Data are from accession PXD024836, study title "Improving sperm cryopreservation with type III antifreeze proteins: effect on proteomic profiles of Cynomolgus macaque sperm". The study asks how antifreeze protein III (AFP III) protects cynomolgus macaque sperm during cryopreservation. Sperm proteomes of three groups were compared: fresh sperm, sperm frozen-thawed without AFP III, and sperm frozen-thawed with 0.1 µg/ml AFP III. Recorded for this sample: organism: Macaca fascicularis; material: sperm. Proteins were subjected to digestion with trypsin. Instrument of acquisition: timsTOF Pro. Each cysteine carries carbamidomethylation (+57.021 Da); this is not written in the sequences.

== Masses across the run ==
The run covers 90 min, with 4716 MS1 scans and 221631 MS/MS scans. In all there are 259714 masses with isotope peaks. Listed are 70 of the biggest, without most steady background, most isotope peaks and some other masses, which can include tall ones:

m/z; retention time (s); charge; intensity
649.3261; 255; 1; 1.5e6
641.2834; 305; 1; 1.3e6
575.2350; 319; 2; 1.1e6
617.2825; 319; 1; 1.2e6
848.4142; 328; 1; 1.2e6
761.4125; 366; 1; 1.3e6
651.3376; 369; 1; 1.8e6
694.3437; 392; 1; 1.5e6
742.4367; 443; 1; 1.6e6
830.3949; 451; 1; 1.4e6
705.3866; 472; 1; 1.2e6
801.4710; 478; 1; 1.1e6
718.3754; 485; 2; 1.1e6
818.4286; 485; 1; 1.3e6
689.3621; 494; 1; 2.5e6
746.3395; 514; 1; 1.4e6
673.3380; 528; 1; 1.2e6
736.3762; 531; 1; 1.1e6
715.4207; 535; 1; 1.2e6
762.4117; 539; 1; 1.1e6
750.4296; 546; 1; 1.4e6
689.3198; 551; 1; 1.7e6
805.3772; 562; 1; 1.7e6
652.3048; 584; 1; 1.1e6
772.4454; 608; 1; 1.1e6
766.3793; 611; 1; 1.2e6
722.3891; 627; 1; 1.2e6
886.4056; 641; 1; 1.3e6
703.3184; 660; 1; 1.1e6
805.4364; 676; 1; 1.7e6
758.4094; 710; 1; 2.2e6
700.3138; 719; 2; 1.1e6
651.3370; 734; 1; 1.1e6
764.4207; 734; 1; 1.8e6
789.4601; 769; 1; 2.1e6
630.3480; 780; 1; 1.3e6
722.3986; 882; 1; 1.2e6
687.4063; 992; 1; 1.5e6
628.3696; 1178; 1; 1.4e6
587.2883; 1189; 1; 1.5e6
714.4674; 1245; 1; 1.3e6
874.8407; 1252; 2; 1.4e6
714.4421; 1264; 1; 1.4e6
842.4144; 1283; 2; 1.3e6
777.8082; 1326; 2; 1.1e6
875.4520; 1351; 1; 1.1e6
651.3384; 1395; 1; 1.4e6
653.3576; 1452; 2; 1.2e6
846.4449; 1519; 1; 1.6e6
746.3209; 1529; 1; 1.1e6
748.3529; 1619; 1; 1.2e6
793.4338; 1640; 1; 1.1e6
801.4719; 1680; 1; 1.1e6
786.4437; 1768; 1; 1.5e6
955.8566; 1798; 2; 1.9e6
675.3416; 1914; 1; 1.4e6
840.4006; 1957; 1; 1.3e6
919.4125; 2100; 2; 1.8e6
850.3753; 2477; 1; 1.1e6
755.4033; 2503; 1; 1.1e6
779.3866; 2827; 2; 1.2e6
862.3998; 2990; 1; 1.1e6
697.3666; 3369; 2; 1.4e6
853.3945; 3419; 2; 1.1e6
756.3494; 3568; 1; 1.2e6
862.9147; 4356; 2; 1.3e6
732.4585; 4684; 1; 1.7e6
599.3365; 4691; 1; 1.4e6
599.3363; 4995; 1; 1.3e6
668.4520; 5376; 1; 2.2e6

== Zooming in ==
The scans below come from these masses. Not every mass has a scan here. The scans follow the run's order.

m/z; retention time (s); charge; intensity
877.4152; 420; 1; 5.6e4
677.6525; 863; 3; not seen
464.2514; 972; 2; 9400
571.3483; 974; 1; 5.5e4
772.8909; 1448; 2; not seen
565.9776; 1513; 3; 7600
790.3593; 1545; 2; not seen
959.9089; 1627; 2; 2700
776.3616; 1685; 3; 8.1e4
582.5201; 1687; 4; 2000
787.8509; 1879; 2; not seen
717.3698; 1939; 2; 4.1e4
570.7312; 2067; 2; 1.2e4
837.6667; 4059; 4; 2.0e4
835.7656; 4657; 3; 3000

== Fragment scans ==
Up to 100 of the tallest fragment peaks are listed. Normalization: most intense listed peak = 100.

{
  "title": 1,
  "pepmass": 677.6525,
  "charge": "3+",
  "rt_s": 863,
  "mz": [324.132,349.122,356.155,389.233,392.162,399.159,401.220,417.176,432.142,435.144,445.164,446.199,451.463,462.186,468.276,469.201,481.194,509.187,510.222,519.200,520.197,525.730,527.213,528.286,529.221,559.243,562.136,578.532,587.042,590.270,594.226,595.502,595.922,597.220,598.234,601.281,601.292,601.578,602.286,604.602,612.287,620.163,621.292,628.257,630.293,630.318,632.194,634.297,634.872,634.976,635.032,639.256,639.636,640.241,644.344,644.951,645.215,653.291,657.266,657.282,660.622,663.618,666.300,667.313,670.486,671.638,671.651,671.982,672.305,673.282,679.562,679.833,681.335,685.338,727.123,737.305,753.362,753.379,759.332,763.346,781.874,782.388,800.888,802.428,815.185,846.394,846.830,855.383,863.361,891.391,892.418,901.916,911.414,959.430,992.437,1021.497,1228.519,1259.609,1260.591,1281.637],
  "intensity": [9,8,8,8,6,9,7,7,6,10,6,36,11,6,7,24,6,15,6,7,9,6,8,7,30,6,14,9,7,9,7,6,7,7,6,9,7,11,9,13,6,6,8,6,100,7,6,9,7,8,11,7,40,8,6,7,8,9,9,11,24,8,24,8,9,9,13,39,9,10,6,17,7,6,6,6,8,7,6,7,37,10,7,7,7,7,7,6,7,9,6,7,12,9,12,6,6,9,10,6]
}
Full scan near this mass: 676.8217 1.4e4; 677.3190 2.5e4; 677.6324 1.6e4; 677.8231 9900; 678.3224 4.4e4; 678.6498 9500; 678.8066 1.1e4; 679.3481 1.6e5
Labelled peaks: 392.162 -> y3 +GCR, 529.221 -> y4 +H, 657.282 -> y5 +Q, 891.391 -> y7 +PH, 446.199 -> y7 2+, 992.437 -> y8 +T, 1259.609 -> y11 +PLG, 630.318 -> y11 2+, 679.833 -> y12 2+ +V, 753.379 -> y13 2+ +F, 781.874 -> y14 2+ +G, 846.394 -> y15 2+ +E, 639.636 -> y17 3+ +PQ, 469.201 -> b4, 673.282 -> b6 +GF, 621.292 -> y11-H2O 2+, 901.916 -> y16-NH3 2+, 509.187 -> b5-NH3, 1021.497 -> b10-H2O, 671.651 -> precursor-H2O 3+, 671.982 -> precursor-NH3 3+, 559.243 -> internal PQEGF
Best match: NPQEGFVPLGTPHQHGCR, firm

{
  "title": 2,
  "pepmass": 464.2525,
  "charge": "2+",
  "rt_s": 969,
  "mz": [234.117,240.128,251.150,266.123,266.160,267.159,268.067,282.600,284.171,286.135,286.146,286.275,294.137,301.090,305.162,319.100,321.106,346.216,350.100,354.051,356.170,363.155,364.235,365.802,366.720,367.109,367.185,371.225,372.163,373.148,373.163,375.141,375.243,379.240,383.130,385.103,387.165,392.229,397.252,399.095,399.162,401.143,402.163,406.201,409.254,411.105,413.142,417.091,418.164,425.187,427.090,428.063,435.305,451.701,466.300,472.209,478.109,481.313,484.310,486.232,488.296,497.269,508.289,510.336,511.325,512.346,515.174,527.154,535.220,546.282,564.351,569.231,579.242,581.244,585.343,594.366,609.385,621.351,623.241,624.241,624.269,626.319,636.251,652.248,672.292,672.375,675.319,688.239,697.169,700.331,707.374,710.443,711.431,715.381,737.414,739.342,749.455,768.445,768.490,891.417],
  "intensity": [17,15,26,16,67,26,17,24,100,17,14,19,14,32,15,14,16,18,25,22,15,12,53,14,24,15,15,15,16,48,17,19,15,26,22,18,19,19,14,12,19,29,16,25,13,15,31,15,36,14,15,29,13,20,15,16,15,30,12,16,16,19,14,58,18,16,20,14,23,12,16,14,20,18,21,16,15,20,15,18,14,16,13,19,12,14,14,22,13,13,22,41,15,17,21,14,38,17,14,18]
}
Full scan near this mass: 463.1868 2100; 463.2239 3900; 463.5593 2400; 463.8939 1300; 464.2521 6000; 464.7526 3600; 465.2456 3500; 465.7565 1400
Labelled peaks: 284.171 -> y2 +HK, 397.252 -> y3 +I, 510.336 -> y4 +L, 710.443 -> y6 +TV, 266.160 -> y2-H2O, 749.455 -> y7-H2O, 375.243 -> y7-H2O 2+
Best match: CGTVLIHK, tentative

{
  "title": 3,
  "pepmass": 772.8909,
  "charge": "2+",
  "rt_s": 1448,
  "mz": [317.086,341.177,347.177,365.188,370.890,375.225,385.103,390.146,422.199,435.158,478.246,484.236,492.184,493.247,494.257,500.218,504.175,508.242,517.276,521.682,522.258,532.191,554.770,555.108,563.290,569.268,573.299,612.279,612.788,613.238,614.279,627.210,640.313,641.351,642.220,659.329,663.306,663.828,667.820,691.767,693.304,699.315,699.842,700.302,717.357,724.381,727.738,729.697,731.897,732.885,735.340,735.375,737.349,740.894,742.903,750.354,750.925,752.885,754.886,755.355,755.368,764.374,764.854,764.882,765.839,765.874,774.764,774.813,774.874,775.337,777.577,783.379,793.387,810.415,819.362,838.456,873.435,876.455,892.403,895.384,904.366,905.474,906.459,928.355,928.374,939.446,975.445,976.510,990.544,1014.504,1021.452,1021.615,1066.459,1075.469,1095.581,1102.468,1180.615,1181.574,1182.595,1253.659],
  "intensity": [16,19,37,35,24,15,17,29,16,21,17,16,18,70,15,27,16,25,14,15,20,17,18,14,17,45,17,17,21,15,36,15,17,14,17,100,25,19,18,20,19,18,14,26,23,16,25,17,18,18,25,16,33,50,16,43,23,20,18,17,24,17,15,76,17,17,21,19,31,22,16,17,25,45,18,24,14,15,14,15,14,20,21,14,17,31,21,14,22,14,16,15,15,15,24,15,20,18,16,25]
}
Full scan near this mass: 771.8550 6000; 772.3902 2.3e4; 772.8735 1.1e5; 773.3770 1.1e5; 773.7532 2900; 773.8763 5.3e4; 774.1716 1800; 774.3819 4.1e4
Labelled peaks: 422.199 -> y3 +QM[Oxidation]K, 569.268 -> y4 +F, 640.313 -> y5 +A, 810.415 -> y7 +GL, 939.446 -> y8 +E, 1180.615 -> y10 +QL, 659.329 -> y11 2+ +H, 365.188 -> b3 +LNH, 493.247 -> b4 +Q, 735.375 -> b6 +LE, 905.474 -> b8 +GL, 976.510 -> b9 +A, 699.842 -> b12 2+ +FQM[Oxidation], 793.387 -> y7-NH3, 1253.659 -> y11-CH4SO, 347.177 -> b3-H2O, 717.357 -> b6-H2O, 740.894 -> precursor-CH4SO 2+, 764.374 -> precursor-NH3 2+
Best match: LNHQLEGLAFQM[Oxidation]K, firm

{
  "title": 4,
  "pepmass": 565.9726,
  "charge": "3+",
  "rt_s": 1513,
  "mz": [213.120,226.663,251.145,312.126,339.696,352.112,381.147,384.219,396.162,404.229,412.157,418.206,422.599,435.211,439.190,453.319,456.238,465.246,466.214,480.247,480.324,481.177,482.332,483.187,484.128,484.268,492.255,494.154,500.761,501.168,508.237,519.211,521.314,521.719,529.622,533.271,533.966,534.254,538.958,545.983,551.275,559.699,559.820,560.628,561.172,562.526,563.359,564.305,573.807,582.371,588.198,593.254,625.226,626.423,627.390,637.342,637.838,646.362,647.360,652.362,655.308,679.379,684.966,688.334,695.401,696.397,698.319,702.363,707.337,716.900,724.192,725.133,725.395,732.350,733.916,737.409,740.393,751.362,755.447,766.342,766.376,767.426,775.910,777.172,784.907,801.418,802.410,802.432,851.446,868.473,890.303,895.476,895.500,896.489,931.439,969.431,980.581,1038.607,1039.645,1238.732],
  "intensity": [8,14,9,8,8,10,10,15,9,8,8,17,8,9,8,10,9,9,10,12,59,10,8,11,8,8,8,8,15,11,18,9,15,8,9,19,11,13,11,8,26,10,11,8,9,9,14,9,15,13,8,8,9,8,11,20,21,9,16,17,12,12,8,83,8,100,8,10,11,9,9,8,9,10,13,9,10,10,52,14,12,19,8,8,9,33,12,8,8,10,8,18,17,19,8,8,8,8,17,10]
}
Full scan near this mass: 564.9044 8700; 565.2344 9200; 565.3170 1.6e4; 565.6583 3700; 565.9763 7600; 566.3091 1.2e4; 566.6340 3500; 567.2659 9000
Labelled peaks: 551.275 -> y4, 688.334 -> y5 +H, 801.418 -> y6 +L, 465.246 -> y7 2+ +Q, 500.761 -> y8 2+ +A, 480.324 -> b4, 696.397 -> b6 +TD, 767.426 -> b7 +A, 384.219 -> b7 2+, 895.500 -> b8 +Q, 637.838 -> b11 2+ +LHE, 533.271 -> y4-H2O, 534.254 -> y4-NH3, 456.238 -> y7-H2O 2+, 492.255 -> y8-NH3 2+, 563.359 -> b5-H2O, 679.379 -> b6-NH3, 339.696 -> b6-H2O 2+, 564.305 -> b10-H2O 2+
Best match: RLPLTDAQLHEQFK, firm

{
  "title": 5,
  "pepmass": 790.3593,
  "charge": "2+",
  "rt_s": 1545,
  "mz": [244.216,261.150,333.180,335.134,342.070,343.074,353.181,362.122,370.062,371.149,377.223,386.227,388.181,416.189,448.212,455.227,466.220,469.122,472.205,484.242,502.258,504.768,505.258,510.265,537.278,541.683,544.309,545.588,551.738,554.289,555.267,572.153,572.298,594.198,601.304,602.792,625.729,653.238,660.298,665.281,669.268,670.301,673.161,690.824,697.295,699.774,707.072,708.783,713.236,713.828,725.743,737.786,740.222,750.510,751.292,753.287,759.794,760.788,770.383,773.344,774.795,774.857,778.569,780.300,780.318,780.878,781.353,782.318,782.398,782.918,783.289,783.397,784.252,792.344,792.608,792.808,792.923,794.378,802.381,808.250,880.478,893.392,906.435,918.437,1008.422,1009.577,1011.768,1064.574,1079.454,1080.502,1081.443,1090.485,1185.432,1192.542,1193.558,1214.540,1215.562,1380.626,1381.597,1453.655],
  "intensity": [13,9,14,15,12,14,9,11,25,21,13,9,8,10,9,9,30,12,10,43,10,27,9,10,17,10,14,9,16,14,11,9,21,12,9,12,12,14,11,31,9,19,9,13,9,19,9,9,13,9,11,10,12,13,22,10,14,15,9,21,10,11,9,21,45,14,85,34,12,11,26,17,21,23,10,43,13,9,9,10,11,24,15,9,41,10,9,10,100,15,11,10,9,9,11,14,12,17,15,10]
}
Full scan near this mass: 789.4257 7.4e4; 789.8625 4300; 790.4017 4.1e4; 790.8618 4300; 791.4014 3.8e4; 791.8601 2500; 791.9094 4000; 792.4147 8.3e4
Labelled peaks: 665.281 -> y6, 780.318 -> y7 +D, 893.392 -> y8 +L, 1008.422 -> y9 +D, 1079.454 -> y10 +A, 1192.542 -> y11 +L, 1380.626 -> y13 +ST, 690.824 -> y13 2+, 388.181 -> b4, 572.298 -> b6 +LA, 371.149 -> b4-NH3, 484.242 -> b5-NH3, 554.289 -> b6-H2O, 555.267 -> b6-NH3, 670.301 -> b7-NH3, 782.398 -> b8-H2O, 783.397 -> b8-NH3, 781.353 -> precursor-H2O 2+
Best match: QASTLADLDSGNMEK, firm

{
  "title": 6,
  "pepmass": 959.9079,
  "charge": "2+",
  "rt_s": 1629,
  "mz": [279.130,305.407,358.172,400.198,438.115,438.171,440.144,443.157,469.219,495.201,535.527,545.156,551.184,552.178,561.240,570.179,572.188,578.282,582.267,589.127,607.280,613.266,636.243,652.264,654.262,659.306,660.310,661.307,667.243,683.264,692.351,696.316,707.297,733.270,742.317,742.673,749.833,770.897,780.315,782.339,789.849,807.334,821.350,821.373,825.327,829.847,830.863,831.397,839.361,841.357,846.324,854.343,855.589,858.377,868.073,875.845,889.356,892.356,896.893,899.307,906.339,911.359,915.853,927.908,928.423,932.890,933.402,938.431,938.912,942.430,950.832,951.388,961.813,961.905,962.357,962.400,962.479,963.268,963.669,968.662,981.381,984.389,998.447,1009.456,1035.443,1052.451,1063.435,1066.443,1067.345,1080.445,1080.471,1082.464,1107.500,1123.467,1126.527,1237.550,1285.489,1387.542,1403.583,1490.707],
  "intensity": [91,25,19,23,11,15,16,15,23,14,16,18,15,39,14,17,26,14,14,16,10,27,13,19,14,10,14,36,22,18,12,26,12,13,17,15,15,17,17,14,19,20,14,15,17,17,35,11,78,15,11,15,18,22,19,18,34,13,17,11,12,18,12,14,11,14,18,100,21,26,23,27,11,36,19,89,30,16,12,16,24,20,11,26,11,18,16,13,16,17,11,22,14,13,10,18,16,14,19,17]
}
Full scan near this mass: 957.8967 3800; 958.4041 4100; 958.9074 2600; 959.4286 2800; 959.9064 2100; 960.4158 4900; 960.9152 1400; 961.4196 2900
Labelled peaks: 279.130 -> y2 +PY, 782.339 -> y6, 839.361 -> y7 +G, 938.431 -> y8 +V, 1009.456 -> y9 +A, 1237.550 -> y11 +NN, 830.863 -> y14 2+ +YM[Oxidation]L, 981.381 -> b8, 1080.445 -> b9 +V, 821.350 -> y7-H2O, 1063.435 -> b9-NH3, 1052.451 -> a9, 927.908 -> precursor-CH4SO 2+, 951.388 -> precursor-NH3 2+, 440.144 -> internal EYM[Oxidation]
Best match: EEYM[Oxidation]LNNAVGSCQKPY, fair

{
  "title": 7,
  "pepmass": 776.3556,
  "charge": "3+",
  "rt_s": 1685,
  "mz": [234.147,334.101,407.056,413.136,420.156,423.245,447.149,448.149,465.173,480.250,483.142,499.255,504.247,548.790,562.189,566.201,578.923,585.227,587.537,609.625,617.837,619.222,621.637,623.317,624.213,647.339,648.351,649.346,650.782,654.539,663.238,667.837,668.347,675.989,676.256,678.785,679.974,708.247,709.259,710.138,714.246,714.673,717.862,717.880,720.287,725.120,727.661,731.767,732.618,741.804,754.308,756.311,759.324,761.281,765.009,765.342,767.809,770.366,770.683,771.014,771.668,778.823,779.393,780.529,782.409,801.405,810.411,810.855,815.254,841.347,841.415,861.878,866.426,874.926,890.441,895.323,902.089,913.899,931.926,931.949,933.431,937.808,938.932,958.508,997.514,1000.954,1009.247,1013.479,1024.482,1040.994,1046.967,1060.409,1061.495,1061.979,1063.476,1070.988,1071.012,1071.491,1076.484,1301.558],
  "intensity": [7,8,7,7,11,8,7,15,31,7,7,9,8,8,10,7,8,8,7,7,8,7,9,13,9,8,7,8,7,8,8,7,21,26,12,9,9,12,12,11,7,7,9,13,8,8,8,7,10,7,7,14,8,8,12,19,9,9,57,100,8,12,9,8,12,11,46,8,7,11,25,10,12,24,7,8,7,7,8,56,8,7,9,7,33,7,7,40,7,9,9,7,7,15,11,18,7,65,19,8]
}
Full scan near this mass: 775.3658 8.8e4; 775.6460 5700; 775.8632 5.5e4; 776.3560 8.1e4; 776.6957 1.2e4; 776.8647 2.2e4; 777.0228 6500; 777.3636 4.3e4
Labelled peaks: 647.339 -> y6, 841.415 -> y8 +GH, 997.514 -> y10 +GV, 499.255 -> y10 2+, 548.790 -> y11 2+ +V, 667.837 -> y13 2+ +TH, 810.411 -> y16 2+ +GEV, 874.926 -> y17 2+ +E, 931.949 -> y18 2+ +N, 621.637 -> y18 3+, 1013.479 -> y19 2+ +Y, 675.989 -> y19 3+, 1070.988 -> y20 2+ +D, 465.173 -> b3 +WDY, 708.247 -> b5 +NE, 801.405 -> y16-H2O 2+, 866.426 -> y17-NH3 2+, 1061.979 -> y20-H2O 2+, 562.189 -> b4-NH3, 770.683 -> precursor-NH3 3+, 771.014 -> precursor-NH3 3+ 13C
Best match: WDYNEGEVTHVGVGHSGNITR, firm

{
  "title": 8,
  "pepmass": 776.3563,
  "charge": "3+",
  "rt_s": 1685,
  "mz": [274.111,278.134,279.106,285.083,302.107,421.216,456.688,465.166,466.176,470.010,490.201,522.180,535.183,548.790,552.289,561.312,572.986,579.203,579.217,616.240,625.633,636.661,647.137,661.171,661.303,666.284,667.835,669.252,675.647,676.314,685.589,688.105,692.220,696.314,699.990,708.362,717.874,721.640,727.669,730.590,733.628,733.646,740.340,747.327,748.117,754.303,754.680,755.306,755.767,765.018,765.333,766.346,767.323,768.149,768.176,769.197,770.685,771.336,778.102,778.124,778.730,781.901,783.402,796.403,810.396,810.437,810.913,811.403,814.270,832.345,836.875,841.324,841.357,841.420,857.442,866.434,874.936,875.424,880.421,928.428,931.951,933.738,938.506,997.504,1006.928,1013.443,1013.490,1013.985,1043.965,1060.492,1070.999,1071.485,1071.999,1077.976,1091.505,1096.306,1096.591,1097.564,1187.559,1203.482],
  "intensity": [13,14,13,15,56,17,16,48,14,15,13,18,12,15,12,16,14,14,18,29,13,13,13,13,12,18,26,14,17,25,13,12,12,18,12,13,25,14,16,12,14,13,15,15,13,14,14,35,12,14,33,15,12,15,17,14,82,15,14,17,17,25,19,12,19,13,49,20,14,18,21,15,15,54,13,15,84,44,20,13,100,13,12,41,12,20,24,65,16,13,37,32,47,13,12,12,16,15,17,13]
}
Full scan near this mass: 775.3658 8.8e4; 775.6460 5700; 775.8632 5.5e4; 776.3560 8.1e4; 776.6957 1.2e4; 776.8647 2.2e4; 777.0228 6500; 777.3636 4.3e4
The same precursor as scan 7 and at about the same time. Shared peaks include scan 7's y8, y10, y11 2+, y17 2+, y18 2+, y19 2+ and y20 2+.
Labelled peaks: 841.420 -> y8, 421.216 -> y8 2+, 997.504 -> y10 +GV, 1096.591 -> y11 +V, 548.790 -> y11 2+, 781.901 -> y15 2+, 874.936 -> y17 2+ +EG, 931.951 -> y18 2+ +N, 1013.490 -> y19 2+ +Y, 1070.999 -> y20 2+ +D, 579.217 -> b4, 866.434 -> y17-NH3 2+, 832.345 -> b15-NH3 2+, 770.685 -> precursor-NH3 3+, 522.180 -> internal DYNE
Best match: WDYNEGEVTHVGVGHSGNITR, good

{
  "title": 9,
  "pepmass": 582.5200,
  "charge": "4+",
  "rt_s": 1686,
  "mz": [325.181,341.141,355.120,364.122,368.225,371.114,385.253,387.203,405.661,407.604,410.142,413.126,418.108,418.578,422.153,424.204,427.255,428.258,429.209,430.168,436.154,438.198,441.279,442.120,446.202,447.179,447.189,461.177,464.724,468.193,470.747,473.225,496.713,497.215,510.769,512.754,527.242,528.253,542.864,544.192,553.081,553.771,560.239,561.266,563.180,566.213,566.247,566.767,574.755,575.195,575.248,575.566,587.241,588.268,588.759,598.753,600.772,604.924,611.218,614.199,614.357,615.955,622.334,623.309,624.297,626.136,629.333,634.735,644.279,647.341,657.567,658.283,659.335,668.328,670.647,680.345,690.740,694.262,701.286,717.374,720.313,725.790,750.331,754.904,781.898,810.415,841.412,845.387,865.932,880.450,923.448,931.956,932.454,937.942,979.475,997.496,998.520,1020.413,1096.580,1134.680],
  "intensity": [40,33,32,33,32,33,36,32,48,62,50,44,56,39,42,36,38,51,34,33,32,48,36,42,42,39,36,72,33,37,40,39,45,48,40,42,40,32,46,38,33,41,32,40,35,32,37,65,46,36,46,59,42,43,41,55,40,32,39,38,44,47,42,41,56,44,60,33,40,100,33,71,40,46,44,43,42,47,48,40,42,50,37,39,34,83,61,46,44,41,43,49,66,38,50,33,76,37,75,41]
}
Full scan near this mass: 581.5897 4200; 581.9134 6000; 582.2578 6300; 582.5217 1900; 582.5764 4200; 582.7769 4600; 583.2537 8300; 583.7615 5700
Same neutral mass as scan 8, in a different charge state and at about the same time. The peaks in common include that scan's y8, y10, y11, y15 2+ and y18 2+.
Labelled peaks: 647.341 -> y6, 841.412 -> y8 +GH, 470.747 -> y9 2+ +V, 997.496 -> y10 +G, 1096.580 -> y11 +V, 717.374 -> y14 2+ +VTH, 781.898 -> y15 2+ +E, 810.415 -> y16 2+ +G, 931.956 -> y18 2+ +NE, 629.333 -> y6-H2O, 659.335 -> y13-NH3 2+, 865.932 -> y17-H2O 2+, 923.448 -> y18-NH3 2+, 932.454 -> y18 2+ 13C
Best match: WDYNEGEVTHVGVGHSGNITR, good

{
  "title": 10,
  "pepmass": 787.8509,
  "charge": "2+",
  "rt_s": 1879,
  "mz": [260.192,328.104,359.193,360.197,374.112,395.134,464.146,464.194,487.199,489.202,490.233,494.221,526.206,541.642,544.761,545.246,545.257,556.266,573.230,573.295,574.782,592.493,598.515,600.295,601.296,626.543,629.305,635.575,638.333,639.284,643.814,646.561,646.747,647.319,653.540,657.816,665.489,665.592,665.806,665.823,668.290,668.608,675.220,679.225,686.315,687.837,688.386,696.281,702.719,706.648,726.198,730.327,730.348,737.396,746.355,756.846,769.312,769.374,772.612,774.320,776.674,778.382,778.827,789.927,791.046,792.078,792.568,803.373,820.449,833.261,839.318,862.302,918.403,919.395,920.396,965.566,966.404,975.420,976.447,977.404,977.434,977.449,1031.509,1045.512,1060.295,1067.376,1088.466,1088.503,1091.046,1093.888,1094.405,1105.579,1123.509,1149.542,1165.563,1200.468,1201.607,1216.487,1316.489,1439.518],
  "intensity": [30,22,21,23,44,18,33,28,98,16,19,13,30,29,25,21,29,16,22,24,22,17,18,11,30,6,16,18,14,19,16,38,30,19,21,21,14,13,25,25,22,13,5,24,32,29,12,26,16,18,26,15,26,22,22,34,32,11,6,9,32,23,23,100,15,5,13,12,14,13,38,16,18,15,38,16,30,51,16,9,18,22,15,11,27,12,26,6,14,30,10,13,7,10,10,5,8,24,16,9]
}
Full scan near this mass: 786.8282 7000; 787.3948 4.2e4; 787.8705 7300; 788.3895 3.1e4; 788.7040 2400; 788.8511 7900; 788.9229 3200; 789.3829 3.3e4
Labelled peaks: 746.355 -> y6, 803.373 -> y7 +G, 918.403 -> y8 +D, 975.420 -> y9 +G, 1088.503 -> y10 +L, 544.761 -> y10 2+, 1201.607 -> y11 +L, 601.296 -> y11 2+, 665.823 -> y12 2+ +E, 730.348 -> y13 2+ +E, 487.199 -> b4, 600.295 -> b5 +L, 966.404 -> b9
Best match: DEELLGDGHSYSPR, firm

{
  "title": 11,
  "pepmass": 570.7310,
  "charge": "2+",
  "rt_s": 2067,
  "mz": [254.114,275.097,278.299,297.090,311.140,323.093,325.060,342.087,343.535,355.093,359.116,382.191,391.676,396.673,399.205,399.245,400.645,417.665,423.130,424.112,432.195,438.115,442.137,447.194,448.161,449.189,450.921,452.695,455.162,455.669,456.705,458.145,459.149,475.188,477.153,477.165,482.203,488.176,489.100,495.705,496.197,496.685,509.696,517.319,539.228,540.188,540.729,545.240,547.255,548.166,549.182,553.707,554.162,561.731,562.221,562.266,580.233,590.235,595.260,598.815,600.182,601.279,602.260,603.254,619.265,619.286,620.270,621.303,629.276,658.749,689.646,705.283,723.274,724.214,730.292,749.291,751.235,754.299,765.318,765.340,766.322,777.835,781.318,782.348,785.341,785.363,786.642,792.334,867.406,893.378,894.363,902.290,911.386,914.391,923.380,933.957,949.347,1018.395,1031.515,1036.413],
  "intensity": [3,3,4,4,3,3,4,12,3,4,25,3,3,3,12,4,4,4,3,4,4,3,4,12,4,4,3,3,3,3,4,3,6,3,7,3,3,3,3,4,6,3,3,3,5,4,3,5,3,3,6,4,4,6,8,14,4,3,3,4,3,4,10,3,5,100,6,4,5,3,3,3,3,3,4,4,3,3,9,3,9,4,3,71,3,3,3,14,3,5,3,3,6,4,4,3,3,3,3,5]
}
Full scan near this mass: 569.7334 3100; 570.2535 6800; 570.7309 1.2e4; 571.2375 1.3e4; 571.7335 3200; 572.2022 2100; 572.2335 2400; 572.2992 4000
Labelled peaks: 399.205 -> y3 +SHR, 562.266 -> y4 +Y, 619.286 -> y5 +G, 782.348 -> y6 +Y, 391.676 -> y6 2+, 911.386 -> y7 +E, 359.116 -> b3 +DNE, 545.240 -> y4-NH3, 601.279 -> y5-H2O, 602.260 -> y5-NH3, 765.318 -> y6-NH3, 893.378 -> y7-H2O, 894.363 -> y7-NH3, 447.194 -> y7-H2O 2+, 342.087 -> b3-NH3, 561.731 -> precursor-H2O 2+, 562.221 -> precursor-NH3 2+
Best match: DNEYGYSHR, firm

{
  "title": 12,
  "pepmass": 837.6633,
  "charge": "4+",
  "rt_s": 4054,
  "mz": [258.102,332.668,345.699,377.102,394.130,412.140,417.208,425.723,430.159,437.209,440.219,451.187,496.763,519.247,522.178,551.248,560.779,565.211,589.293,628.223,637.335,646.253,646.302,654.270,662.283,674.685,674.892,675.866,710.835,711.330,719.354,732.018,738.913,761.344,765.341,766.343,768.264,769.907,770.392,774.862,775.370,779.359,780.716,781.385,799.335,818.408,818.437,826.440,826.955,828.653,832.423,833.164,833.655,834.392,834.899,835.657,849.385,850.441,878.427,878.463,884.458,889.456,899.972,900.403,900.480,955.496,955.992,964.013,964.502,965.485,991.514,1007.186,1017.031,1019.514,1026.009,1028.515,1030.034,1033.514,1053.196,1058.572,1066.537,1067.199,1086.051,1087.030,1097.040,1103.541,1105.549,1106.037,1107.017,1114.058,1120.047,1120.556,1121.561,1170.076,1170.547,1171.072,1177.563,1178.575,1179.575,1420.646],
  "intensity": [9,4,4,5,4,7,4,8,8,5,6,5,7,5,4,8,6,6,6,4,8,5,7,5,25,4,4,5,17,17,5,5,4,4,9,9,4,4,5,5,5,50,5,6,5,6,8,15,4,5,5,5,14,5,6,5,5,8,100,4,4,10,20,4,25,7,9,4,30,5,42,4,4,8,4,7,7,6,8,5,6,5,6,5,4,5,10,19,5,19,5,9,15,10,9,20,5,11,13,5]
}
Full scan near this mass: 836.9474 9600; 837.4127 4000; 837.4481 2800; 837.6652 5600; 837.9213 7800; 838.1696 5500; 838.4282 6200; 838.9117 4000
Labelled peaks: 779.359 -> y6, 878.427 -> y7 +V, 991.514 -> y8 +L, 1120.556 -> y9 +E, 560.779 -> y9 2+, 955.992 -> y16-H2O 2+, 833.164 -> precursor-NH3 4+, 1121.561 -> y9 13C
Best match: QDSLSSQNQFGILPLSWDIPELVNM[Oxidation]GQWK with an M+1 precursor, tentative

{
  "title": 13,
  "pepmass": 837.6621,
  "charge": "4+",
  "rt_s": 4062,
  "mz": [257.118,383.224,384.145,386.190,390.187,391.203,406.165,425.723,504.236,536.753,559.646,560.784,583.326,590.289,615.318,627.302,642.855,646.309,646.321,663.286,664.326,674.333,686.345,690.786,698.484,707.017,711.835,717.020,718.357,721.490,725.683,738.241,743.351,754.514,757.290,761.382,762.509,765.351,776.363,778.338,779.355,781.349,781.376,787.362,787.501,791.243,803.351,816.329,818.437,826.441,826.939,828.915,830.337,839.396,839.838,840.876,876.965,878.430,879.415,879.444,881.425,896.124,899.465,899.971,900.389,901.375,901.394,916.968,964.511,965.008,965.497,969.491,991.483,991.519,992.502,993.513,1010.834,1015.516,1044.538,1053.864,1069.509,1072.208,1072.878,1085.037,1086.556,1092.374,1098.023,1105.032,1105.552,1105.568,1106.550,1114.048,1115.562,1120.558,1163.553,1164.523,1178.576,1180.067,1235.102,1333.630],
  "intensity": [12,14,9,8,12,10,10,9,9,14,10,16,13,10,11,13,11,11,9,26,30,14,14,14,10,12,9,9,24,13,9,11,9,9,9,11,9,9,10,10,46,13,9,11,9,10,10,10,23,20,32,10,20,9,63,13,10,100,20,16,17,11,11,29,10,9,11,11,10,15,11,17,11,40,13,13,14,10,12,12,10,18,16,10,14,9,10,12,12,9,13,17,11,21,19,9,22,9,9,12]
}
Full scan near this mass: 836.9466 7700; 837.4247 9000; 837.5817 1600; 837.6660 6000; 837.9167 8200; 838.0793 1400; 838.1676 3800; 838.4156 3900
Labelled peaks: 779.355 -> y6, 390.187 -> y6 2+, 878.430 -> y7 +V, 991.519 -> y8 +L, 1120.558 -> y9 +E, 560.784 -> y9 2+
Best match: QDSLSSQNQFGILPLSWDIPELVNM[Oxidation]GQWK with an M+1 precursor, tentative

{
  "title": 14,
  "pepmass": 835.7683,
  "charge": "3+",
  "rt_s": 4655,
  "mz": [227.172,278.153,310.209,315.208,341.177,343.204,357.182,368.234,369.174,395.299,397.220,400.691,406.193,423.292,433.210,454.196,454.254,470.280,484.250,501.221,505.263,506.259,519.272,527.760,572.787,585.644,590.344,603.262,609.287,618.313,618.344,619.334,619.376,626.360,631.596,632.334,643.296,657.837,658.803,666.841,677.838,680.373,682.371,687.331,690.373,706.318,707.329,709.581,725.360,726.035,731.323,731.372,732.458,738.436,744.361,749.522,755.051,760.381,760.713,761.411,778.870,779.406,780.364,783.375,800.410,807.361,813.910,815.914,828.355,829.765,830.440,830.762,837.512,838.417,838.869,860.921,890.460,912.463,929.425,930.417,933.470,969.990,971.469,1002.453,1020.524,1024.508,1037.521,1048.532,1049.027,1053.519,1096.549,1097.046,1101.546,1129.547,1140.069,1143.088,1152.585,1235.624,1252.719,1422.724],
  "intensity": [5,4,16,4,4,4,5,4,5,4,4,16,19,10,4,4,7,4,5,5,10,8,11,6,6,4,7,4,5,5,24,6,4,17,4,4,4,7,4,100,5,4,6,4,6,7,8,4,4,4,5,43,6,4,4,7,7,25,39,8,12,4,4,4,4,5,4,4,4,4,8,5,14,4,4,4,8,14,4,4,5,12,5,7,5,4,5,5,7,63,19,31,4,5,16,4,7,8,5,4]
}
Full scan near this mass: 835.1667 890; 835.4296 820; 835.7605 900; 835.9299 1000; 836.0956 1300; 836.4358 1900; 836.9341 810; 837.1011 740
Labelled peaks: 505.263 -> y4, 400.691 -> y7 2+ +HTG, 929.425 -> y8 +E, 677.838 -> y12 2+, 912.463 -> y17 2+, 969.990 -> y18 2+ +D, 1096.549 -> y21 2+ +PGV, 731.372 -> y21 3+, 1140.069 -> y22 2+ +S, 760.381 -> y22 3+, 227.172 -> b2 +IL, 682.371 -> b7, 357.182 -> y3-NH3, 761.411 -> b8-H2O, 1020.524 -> b11-H2O, 829.765 -> precursor-H2O 3+, 760.713 -> y22 3+ 13C, 1097.046 -> y21 2+ 13C
Best match: ILSPGVDPTSALLQLAEHTGMAQR, fair

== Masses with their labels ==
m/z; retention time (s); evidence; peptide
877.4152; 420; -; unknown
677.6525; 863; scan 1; NPQEGFVPLGTPHQHGCR
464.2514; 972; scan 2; CGTVLIHK (uncertain)
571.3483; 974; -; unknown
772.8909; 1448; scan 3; LNHQLEGLAFQM[Oxidation]K
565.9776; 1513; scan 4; RLPLTDAQLHEQFK
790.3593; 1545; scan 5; QASTLADLDSGNMEK
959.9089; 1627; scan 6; EEYM[Oxidation]LNNAVGSCQKPY (uncertain)
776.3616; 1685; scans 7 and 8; WDYNEGEVTHVGVGHSGNITR
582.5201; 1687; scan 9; WDYNEGEVTHVGVGHSGNITR
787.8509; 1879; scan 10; DEELLGDGHSYSPR
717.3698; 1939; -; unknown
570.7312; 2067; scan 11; DNEYGYSHR
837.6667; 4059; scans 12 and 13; QDSLSSQNQFGILPLSWDIPELVNM[Oxidation]GQWK with an M+1 precursor (uncertain)
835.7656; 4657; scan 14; ILSPGVDPTSALLQLAEHTGMAQR (uncertain)